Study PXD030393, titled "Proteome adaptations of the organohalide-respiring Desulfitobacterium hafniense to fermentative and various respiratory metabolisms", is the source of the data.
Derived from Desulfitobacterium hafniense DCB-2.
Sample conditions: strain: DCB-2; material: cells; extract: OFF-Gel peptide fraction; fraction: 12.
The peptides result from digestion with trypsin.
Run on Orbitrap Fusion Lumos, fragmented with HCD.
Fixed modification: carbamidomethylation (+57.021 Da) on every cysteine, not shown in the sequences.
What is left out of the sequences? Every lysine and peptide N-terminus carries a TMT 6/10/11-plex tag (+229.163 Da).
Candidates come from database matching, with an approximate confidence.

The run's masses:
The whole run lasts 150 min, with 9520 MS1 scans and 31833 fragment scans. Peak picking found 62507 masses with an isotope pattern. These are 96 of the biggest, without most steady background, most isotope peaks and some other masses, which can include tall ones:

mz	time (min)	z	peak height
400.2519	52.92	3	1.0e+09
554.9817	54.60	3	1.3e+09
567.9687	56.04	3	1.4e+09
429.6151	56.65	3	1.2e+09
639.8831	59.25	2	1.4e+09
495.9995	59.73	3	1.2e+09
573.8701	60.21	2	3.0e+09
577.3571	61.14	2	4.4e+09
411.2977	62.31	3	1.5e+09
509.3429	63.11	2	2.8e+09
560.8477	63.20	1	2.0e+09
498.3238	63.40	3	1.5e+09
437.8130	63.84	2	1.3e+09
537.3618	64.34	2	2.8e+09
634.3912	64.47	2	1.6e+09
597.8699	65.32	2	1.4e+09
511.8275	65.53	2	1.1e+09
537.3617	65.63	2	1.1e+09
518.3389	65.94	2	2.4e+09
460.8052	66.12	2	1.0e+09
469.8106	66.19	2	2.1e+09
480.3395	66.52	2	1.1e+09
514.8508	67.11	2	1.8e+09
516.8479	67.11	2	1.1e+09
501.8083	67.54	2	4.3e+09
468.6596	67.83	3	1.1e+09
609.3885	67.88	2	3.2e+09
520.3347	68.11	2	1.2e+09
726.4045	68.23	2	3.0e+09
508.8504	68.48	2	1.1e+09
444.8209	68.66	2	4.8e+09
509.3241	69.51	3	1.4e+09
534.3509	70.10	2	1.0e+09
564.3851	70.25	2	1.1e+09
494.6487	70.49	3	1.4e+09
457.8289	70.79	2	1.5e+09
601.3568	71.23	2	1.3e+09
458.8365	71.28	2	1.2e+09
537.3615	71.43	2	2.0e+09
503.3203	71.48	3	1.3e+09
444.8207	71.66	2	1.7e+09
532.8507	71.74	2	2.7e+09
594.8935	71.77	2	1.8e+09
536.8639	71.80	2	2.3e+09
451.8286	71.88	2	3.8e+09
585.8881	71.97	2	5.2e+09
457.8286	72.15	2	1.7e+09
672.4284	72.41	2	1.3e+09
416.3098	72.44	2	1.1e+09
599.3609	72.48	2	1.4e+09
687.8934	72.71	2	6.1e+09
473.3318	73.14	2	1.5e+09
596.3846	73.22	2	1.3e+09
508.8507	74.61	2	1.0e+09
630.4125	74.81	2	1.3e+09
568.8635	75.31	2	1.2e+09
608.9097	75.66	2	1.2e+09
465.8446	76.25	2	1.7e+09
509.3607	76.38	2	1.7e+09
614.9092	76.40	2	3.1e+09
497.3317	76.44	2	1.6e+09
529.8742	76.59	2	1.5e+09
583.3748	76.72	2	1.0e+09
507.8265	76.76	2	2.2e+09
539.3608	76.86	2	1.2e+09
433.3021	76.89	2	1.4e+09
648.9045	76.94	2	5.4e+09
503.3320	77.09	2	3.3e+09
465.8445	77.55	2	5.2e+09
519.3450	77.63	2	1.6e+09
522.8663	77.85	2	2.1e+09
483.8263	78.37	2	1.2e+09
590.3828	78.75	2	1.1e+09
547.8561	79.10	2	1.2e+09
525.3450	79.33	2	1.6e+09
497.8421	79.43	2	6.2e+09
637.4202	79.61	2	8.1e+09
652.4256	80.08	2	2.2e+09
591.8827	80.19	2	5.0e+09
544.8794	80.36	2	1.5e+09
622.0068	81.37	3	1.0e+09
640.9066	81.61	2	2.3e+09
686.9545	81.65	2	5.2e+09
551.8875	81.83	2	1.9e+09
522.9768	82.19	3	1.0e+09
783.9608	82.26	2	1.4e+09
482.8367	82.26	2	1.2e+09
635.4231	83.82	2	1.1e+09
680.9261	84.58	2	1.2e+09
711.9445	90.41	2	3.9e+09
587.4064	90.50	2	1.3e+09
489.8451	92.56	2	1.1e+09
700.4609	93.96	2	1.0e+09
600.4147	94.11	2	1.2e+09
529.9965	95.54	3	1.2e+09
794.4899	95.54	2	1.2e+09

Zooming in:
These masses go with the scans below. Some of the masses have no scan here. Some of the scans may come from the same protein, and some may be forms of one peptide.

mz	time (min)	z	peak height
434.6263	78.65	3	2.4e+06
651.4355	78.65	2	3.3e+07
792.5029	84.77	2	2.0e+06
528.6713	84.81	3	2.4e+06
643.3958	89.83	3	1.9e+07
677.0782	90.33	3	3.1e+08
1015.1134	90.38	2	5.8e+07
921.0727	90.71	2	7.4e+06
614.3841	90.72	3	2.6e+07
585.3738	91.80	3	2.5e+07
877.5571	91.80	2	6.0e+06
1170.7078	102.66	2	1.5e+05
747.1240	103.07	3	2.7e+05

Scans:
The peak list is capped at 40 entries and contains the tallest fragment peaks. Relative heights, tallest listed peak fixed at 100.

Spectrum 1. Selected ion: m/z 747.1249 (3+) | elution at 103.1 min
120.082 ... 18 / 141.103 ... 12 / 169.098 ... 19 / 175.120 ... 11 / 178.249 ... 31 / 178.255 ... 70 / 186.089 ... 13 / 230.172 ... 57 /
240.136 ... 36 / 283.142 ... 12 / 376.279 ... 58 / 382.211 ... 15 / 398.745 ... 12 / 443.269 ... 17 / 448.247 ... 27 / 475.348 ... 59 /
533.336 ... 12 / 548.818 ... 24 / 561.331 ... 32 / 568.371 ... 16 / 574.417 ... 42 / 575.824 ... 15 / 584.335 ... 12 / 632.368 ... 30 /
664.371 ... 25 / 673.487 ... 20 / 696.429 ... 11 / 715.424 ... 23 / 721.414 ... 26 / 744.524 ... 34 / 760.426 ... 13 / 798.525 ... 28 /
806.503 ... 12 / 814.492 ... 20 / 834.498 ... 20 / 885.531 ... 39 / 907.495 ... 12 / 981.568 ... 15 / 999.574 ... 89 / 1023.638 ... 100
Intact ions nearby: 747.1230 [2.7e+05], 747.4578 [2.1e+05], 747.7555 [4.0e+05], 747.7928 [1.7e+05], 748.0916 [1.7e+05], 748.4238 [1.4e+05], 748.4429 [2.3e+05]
Fragment assignments:
230.17: whole tag
240.14: internal PAA
283.14: internal ANP
376.28: y1
382.21: internal VANP
475.35: y2
574.42: y3
673.49: y4
715.42: b5
744.52: y5
814.49: b6
885.53: b7
981.57: b8-18
999.57: b8
Best candidate: PLTSSVANPAAASVAVVVK (0.99)
Source protein: Putative cell wall binding repeat 2-containing protein (Dhaf_4483, B8FWI6)

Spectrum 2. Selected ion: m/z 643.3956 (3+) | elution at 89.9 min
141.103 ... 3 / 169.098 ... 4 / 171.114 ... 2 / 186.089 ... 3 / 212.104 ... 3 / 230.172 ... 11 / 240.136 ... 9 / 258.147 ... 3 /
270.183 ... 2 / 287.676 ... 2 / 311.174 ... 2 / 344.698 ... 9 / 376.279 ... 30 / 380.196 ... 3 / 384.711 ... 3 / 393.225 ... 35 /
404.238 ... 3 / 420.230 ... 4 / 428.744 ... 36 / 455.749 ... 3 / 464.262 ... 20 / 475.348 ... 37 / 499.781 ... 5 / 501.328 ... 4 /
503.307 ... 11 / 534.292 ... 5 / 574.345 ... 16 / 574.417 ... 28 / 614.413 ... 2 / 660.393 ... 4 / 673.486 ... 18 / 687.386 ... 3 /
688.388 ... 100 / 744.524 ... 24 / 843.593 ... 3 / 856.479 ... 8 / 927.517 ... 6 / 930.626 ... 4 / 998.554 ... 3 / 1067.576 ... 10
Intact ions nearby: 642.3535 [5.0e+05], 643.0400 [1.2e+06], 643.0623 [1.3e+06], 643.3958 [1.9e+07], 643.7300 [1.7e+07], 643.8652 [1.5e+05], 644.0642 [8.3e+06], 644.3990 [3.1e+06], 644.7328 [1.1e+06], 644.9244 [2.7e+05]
Compared with scan 1, the neutral mass is about 311.19 Da lighter. Recurring here: scan 1's y1, y2, y3, y4 and y5. Moved by the same mass: scan 1's b5 to 404.24 (b2 here), b6 to 503.31 (b3 here), b7 to 574.35 (b4 here), b8 to 688.39 (b5 here).
Fragment assignments:
141.10: internal PA-28
169.10: internal PA
171.11: internal VA
186.09: internal AN
212.10: internal NP
230.17: whole tag
240.14: internal PAA
258.15: internal SVA
270.18: internal VAV
311.17: internal PAAA
376.28: y1
404.24: b2
475.35: y2
503.31: b3
574.35: b4
574.42: y3
660.39: a5
673.49: y4
688.39: b5
744.52: y5
843.59: y6
856.48: b7
927.52: b8
930.63: y7
998.55: b9
1067.58: b10-18
Best candidate: SSVANPAAASVAVVVK (0.99)
Source protein: Putative cell wall binding repeat 2-containing protein (Dhaf_4483, B8FWI6)

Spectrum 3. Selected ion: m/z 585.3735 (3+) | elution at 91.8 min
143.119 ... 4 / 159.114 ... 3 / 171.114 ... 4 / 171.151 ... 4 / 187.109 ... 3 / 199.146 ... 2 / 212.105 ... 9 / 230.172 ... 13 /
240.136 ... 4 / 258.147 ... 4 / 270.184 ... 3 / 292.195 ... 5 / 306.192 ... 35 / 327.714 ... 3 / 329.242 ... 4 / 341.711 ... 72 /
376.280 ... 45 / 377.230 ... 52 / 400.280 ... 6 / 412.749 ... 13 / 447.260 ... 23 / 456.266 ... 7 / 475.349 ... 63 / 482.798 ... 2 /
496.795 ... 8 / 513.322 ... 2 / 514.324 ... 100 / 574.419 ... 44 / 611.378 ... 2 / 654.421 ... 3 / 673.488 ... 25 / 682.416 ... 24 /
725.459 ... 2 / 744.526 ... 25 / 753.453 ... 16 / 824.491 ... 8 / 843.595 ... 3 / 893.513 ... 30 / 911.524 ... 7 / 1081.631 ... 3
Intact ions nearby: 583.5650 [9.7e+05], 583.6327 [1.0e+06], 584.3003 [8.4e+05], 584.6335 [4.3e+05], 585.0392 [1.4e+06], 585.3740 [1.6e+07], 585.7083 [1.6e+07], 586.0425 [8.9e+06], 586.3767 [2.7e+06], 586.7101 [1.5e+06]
Relative to scan 2, this peptide measures about 174.07 Da lighter. Recurring here: scan 2's y1, y2, y3, y4, y5 and y6. Shifted by that mass: scan 2's b3 to 329.24 (b1 here), b4 to 400.28 (b2 here), b5 to 514.32 (b3 here), b7 to 682.42 (b5 here), b8 to 753.45 (b6 here).
Fragment assignments:
143.12: internal VA-28
159.11: internal SV-28
171.11: internal VA
171.15: internal VV-28
187.11: internal SV
199.15: internal VV
212.11: internal NP
230.17: whole tag
240.14: internal PAA
258.15: internal ASV
270.18: internal VAV
329.24: b1
376.28: y1
400.28: b2
475.35: y2
514.32: b3
574.42: y3
611.38: b4
654.42: a5
673.49: y4
682.42: b5
725.46: a6
744.53: y5
753.45: b6
824.49: b7
843.60: y6
893.51: b8-18
911.52: b8
1081.63: b10
Best candidate: VANPAAASVAVVVK (0.99)
Source protein: Putative cell wall binding repeat 2-containing protein (Dhaf_4483, B8FWI6)

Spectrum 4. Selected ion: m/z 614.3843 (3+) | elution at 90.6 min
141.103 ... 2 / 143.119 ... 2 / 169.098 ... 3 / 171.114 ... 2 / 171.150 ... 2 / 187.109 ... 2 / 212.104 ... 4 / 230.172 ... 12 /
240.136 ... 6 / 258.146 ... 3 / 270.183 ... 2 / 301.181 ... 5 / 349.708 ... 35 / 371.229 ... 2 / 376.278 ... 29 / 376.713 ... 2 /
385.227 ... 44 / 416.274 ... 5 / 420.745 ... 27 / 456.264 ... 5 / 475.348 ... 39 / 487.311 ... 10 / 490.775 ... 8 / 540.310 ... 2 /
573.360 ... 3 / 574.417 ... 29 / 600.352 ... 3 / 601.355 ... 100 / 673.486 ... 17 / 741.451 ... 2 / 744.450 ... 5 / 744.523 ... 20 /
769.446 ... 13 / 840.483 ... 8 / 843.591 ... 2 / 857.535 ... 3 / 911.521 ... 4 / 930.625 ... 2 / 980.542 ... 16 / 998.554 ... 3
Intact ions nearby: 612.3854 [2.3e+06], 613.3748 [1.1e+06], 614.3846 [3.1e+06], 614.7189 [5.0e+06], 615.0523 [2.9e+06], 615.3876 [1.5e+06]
Against scan 3, the neutral mass is about 87.03 Da heavier. Shared peaks include that scan's y1, y2, y3, y4, y5 and y6. Moved by the same mass: scan 3's b1 to 416.27 (b2 here), b2 to 487.31 (b3 here), b3 to 601.36 (b4 here), b5 to 769.45 (b6 here), b6 to 840.48 (b7 here).
Fragment assignments:
141.10: internal PA-28
143.12: internal VA-28
169.10: internal PA
171.11: internal VA
187.11: internal SV
212.10: internal NP
230.17: whole tag
240.14: internal PAA
258.15: internal ASV
270.18: internal VAV
376.28: y1
416.27: b2
475.35: y2
487.31: b3
573.36: a4
574.42: y3
601.36: b4
673.49: y4
741.45: a6
744.52: y5
769.45: b6
840.48: b7
843.59: y6
911.52: b8
930.63: y7
980.54: b9-18
998.55: b9
Best candidate: SVANPAAASVAVVVK (0.99)
Source protein: Putative cell wall binding repeat 2-containing protein (Dhaf_4483, B8FWI6)

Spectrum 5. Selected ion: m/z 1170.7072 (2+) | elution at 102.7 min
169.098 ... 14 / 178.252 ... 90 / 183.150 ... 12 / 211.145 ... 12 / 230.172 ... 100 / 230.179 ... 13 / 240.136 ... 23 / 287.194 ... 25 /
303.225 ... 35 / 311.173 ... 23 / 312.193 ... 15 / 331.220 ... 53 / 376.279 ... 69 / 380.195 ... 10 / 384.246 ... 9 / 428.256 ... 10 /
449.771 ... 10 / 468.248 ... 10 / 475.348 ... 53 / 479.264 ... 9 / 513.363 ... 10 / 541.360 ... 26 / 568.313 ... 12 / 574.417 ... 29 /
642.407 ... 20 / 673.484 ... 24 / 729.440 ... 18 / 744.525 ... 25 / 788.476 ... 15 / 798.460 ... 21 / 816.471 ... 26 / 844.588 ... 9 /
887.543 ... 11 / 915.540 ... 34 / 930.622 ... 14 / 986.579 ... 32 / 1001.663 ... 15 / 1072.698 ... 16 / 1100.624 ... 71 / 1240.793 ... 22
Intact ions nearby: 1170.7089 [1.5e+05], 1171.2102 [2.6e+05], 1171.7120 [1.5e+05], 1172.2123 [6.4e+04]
Relative to scan 1, this peptide measures about 101.05 Da heavier. The peaks in common include that scan's y1, y2, y3, y4 and y5. Moved by the same mass: that scan's b5 to 816.47 (b6 here), b6 to 915.54 (b7 here), b7 to 986.58 (b8 here), b8 to 1100.62 (b9 here).
Fragment assignments:
169.10: internal PA
183.15: internal PL-28
211.15: internal PL
230.17: whole tag
240.14: internal PAA
303.23: a1
311.17: internal PAAA
312.19: internal PLT
331.22: b1
376.28: y1
475.35: y2
513.36: a3
541.36: b3
574.42: y3
642.41: b4
673.48: y4
729.44: b5
744.53: y5
788.48: a6
798.46: b6-18
816.47: b6
887.54: a7
915.54: b7
930.62: y7
986.58: b8
1001.66: y8
1072.70: y9
1100.62: b9
1240.79: y11
Best candidate: TPLTSSVANPAAASVAVVVK (0.99)
Source protein: Putative cell wall binding repeat 2-containing protein (Dhaf_4483, B8FWI6)

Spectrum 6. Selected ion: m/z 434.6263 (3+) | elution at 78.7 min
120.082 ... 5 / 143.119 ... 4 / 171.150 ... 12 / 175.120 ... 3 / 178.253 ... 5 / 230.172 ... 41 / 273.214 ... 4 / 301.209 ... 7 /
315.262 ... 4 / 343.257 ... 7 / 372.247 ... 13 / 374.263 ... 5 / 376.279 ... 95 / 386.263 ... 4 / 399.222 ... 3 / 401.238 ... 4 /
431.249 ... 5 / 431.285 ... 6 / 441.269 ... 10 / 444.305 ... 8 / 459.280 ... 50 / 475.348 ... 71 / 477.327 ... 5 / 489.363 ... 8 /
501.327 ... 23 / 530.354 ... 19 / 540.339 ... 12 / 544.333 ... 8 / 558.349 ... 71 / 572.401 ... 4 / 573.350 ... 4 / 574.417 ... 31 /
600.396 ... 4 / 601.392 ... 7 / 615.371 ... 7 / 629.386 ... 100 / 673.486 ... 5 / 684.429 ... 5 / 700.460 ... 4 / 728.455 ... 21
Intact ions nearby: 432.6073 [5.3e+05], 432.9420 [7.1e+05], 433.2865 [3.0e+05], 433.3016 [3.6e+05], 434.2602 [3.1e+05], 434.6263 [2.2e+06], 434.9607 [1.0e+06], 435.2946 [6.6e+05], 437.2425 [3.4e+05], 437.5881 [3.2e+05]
Against scan 3, the neutral mass is about 452.24 Da lighter. Shared peaks include scan 3's y1, y2, y3 and y4. Shifted by that mass: scan 3's b6 to 301.21 (b1 here), b7 to 372.25 (b2 here), b8 to 459.28 (b3 here), b10 to 629.39 (b5 here).
Fragment assignments:
230.17: whole tag
273.21: a1
301.21: b1
372.25: b2
376.28: y1
431.29: a3
441.27: b3-18
459.28: b3
475.35: y2
530.35: a4
540.34: b4-18
558.35: b4
574.42: y3
601.39: a5
629.39: b5
673.49: y4
700.46: a6
728.46: b6
Best candidate: AASVAVVVK (0.99)
Source protein: Putative cell wall binding repeat 2-containing protein (Dhaf_4483, B8FWI6)

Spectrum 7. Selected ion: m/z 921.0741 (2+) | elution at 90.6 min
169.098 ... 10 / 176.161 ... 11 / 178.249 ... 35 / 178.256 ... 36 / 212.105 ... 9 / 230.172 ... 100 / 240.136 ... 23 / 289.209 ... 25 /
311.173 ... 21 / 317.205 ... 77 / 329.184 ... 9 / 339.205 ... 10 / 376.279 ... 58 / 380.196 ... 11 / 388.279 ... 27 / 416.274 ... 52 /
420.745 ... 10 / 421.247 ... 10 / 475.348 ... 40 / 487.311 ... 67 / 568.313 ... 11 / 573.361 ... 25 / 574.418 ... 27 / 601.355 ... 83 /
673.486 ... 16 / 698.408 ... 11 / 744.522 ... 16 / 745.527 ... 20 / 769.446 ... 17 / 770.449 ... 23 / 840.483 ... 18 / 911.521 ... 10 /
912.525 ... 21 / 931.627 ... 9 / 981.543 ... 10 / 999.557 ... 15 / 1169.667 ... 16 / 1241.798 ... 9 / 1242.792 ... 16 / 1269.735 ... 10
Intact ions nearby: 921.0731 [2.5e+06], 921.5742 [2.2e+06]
The same neutral mass as scan 4, in a different charge state and at about the same time. Recurring here: that scan's b6, b7, b8, y1, y2, y3, y4 and y5.
Fragment assignments:
169.10: internal PA
212.11: internal NP
230.17: whole tag
240.14: internal PAA
289.21: a1
311.17: internal PAAA
317.21: b1
329.18: internal AASV
376.28: y1
388.28: a2
416.27: b2
475.35: y2
487.31: b3
573.36: a4
574.42: y3
601.36: b4
673.49: y4
698.41: b5
744.52: y5
769.45: b6
840.48: b7
911.52: b8
Best candidate: SVANPAAASVAVVVK (0.99)
Source protein: Putative cell wall binding repeat 2-containing protein (Dhaf_4483, B8FWI6)

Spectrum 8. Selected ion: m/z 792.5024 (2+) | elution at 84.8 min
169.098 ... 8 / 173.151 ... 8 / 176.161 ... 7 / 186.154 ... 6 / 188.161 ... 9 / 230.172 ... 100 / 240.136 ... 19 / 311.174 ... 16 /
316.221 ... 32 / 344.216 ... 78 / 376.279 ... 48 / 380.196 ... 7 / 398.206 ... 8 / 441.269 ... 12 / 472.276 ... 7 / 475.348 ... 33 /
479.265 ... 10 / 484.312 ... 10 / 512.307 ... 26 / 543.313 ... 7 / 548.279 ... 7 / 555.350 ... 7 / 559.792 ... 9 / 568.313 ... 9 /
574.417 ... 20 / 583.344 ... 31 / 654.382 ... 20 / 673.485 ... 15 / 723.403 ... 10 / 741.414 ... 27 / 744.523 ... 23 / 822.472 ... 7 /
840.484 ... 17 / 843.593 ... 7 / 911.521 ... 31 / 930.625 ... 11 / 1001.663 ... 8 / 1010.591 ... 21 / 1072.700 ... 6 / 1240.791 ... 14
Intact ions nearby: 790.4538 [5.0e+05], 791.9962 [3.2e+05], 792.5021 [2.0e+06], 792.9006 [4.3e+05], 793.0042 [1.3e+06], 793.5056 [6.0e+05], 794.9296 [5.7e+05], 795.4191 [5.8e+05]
Relative to scan 3, this peptide measures about 170.11 Da lighter. The peaks in common include scan 3's y1, y2, y3, y4, y5 and y6. Moved by the same mass: scan 3's b3 to 344.22 (b1 here), b4 to 441.27 (b2 here), b5 to 512.31 (b3 here), b6 to 583.34 (b4 here), b7 to 654.38 (b5 here).
Fragment assignments:
169.10: internal PA
230.17: whole tag
240.14: internal PAA
311.17: internal PAAA
316.22: a1
344.22: b1
376.28: y1
398.21: internal PAAAS
441.27: b2
475.35: y2
484.31: a3
512.31: b3
555.35: a4
574.42: y3
583.34: b4
654.38: b5
673.49: y4
723.40: b6-18
741.41: b6
744.52: y5
822.47: b7-18
840.48: b7
843.59: y6
911.52: b8
930.63: y7
1001.66: y8
1010.59: b9
1072.70: y9
1240.79: y11
Best candidate: NPAAASVAVVVK (0.99)
Source protein: Putative cell wall binding repeat 2-containing protein (Dhaf_4483, B8FWI6)

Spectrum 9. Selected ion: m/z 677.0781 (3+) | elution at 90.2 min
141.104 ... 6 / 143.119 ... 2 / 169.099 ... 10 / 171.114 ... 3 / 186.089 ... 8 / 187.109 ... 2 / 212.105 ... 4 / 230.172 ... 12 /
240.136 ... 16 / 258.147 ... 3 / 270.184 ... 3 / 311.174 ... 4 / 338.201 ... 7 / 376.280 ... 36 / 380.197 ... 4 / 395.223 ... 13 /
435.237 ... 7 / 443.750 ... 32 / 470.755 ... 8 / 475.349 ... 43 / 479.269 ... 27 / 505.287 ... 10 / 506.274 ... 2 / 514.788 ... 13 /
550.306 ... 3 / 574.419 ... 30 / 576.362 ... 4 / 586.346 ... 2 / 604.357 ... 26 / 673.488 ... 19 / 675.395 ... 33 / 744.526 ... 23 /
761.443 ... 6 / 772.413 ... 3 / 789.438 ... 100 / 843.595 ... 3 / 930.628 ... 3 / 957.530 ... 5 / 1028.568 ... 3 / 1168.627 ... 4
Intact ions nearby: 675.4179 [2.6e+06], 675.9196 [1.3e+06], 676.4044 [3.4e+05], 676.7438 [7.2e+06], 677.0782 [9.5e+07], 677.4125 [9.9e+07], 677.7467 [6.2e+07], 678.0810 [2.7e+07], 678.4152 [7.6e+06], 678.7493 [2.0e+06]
Relative to scan 2, the neutral mass is about 101.05 Da heavier. The peaks in common include scan 2's y1, y2, y3, y4, y5, y6 and y7. Shifted by that mass: scan 2's b2 to 505.29 (b3 here), b3 to 604.36 (b4 here), b4 to 675.40 (b5 here), b5 to 789.44 (b6 here), b7 to 957.53 (b8 here).
Fragment assignments:
141.10: internal PA-28
143.12: internal VA-28
169.10: internal PA
171.11: internal VA
186.09: internal AN
187.11: internal SV
212.11: internal NP
230.17: whole tag
240.14: internal PAA
258.15: internal SVA
270.18: internal VAV
311.17: internal PAAA
376.28: y1
475.35: y2
505.29: b3
574.42: y3
576.36: a4
586.35: b4-18
604.36: b4
673.49: y4
675.40: b5
744.53: y5
761.44: a6
772.41: b6-17
789.44: b6
843.60: y6
930.63: y7
957.53: b8
1028.57: b9
1168.63: b11-18
Best candidate: TSSVANPAAASVAVVVK (0.99)
Source protein: Putative cell wall binding repeat 2-containing protein (Dhaf_4483, B8FWI6)

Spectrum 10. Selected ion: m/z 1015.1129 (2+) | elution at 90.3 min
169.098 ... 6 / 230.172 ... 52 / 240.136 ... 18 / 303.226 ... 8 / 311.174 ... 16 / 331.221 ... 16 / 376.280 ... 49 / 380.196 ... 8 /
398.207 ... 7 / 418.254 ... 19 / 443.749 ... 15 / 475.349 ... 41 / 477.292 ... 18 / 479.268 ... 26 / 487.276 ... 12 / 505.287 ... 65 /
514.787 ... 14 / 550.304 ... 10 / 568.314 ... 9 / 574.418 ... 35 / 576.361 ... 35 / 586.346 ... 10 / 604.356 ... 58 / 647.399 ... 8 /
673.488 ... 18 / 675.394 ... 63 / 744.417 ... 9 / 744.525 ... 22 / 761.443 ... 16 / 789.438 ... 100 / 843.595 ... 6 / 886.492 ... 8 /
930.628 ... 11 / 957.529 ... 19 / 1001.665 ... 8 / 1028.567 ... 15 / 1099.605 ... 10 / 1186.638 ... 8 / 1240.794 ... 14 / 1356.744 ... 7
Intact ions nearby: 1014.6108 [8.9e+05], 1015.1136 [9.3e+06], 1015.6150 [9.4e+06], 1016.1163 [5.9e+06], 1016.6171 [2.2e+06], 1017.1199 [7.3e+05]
Same neutral mass as scan 9, in a different charge state and at about the same time. Recurring here: that scan's b9, y1, y2, y3, y4, y5, y6 and y7.
Fragment assignments:
169.10: internal PA
230.17: whole tag
240.14: internal PAA
303.23: a1
311.17: internal PAAA
331.22: b1
376.28: y1
398.21: internal PAAAS
418.25: b2
475.35: y2
477.29: a3
487.28: b3-18
505.29: b3
574.42: y3
576.36: a4
586.35: b4-18
604.36: b4
647.40: a5
673.49: y4
675.39: b5
744.53: y5
761.44: a6
789.44: b6
843.60: y6
886.49: b7
930.63: y7
957.53: b8
1001.67: y8
1028.57: b9
1099.61: b10
1186.64: b11
1240.79: y11
1356.74: b13
Best candidate: TSSVANPAAASVAVVVK (0.99)
Source protein: Putative cell wall binding repeat 2-containing protein (Dhaf_4483, B8FWI6)

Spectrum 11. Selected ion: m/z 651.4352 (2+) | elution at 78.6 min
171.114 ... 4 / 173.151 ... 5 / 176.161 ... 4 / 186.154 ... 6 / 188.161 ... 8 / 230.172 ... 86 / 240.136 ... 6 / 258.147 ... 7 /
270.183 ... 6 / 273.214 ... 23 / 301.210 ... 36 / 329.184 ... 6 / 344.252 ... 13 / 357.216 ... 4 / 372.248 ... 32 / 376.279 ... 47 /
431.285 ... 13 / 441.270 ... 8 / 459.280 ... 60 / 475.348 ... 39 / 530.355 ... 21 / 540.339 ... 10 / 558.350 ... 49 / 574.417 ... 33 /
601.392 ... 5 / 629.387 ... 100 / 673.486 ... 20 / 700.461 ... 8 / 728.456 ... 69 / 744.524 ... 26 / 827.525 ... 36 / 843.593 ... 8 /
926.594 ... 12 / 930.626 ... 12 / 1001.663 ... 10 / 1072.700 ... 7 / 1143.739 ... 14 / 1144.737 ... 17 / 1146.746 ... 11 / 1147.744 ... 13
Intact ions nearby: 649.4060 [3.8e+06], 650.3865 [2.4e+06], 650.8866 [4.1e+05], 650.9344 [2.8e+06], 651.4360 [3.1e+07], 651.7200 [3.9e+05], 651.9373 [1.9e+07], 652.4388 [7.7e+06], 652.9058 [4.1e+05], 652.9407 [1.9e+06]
Same neutral mass as scan 6, in a different charge state and at about the same time. Shared peaks include that scan's b3, b4, b5, b6, y1, y2, y3 and y4.
Fragment assignments:
171.11: internal VA
230.17: whole tag
240.14: internal ASV-18
258.15: internal ASV
270.18: internal VAV
273.21: a1
301.21: b1
329.18: internal ASVA
344.25: a2
357.22: internal SVAV
372.25: b2
376.28: y1
431.29: a3
441.27: b3-18
459.28: b3
475.35: y2
530.36: a4
540.34: b4-18
558.35: b4
574.42: y3
601.39: a5
629.39: b5
673.49: y4
700.46: a6
728.46: b6
744.52: y5
827.53: b7
843.59: y6
926.59: b8
930.63: y7
1001.66: y8
Best candidate: AASVAVVVK (0.99)
Source protein: Putative cell wall binding repeat 2-containing protein (Dhaf_4483, B8FWI6)

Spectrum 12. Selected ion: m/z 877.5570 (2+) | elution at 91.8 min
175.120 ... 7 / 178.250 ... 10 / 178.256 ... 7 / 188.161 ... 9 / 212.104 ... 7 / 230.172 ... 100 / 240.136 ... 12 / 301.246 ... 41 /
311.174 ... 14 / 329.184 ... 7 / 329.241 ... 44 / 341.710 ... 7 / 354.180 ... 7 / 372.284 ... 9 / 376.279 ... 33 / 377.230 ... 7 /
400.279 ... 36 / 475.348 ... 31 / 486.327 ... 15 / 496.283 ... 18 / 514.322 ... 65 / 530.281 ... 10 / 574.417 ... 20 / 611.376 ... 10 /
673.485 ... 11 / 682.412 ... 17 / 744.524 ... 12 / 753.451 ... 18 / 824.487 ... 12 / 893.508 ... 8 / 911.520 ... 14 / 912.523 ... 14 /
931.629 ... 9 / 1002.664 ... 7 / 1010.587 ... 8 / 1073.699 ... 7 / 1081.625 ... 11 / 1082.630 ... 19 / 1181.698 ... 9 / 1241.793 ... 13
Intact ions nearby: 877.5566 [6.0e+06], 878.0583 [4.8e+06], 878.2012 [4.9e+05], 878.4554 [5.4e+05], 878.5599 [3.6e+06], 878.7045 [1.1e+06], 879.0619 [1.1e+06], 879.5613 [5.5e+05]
The same neutral mass as scan 3, at another charge and at about the same time. Recurring here: that scan's b7, b8, b10, y1, y2, y3, y4 and y5.
Fragment assignments:
212.10: internal NP
230.17: whole tag
240.14: internal PAA
301.25: a1
311.17: internal PAAA
329.18: internal AASV
329.24: b1
354.18: internal ANPA
372.28: a2
376.28: y1
400.28: b2
475.35: y2
486.33: a3
514.32: b3
574.42: y3
611.38: b4
673.49: y4
682.41: b5
744.52: y5
753.45: b6
824.49: b7
893.51: b8-18
911.52: b8
912.52: b8 isotope
1010.59: b9
1081.63: b10
Best candidate: VANPAAASVAVVVK (0.99)
Source protein: Putative cell wall binding repeat 2-containing protein (Dhaf_4483, B8FWI6)

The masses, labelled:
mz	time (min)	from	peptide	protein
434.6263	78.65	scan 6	AASVAVVVK	Putative cell wall binding repeat 2-containing protein (B8FWI6)
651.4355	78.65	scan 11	AASVAVVVK	Putative cell wall binding repeat 2-containing protein (B8FWI6)
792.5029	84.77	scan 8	NPAAASVAVVVK	Putative cell wall binding repeat 2-containing protein (B8FWI6)
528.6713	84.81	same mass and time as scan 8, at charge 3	NPAAASVAVVVK	Putative cell wall binding repeat 2-containing protein (B8FWI6)
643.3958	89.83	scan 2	SSVANPAAASVAVVVK	Putative cell wall binding repeat 2-containing protein (B8FWI6)
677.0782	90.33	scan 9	TSSVANPAAASVAVVVK	Putative cell wall binding repeat 2-containing protein (B8FWI6)
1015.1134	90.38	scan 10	TSSVANPAAASVAVVVK	Putative cell wall binding repeat 2-containing protein (B8FWI6)
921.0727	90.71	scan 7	SVANPAAASVAVVVK	Putative cell wall binding repeat 2-containing protein (B8FWI6)
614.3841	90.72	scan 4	SVANPAAASVAVVVK	Putative cell wall binding repeat 2-containing protein (B8FWI6)
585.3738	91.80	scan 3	VANPAAASVAVVVK	Putative cell wall binding repeat 2-containing protein (B8FWI6)
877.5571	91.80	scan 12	VANPAAASVAVVVK	Putative cell wall binding repeat 2-containing protein (B8FWI6)
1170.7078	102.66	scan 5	TPLTSSVANPAAASVAVVVK	Putative cell wall binding repeat 2-containing protein (B8FWI6)
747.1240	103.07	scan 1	PLTSSVANPAAASVAVVVK	Putative cell wall binding repeat 2-containing protein (B8FWI6)

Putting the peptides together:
- Scans 1, 2, 3, 4, 5, 6, 7, 8, 9, 10, 11 and 12: 8 peptides of Putative cell wall binding repeat 2-containing protein (Dhaf_4483, B8FWI6). These scans cover residues 1000-1019 of its 1135 residues.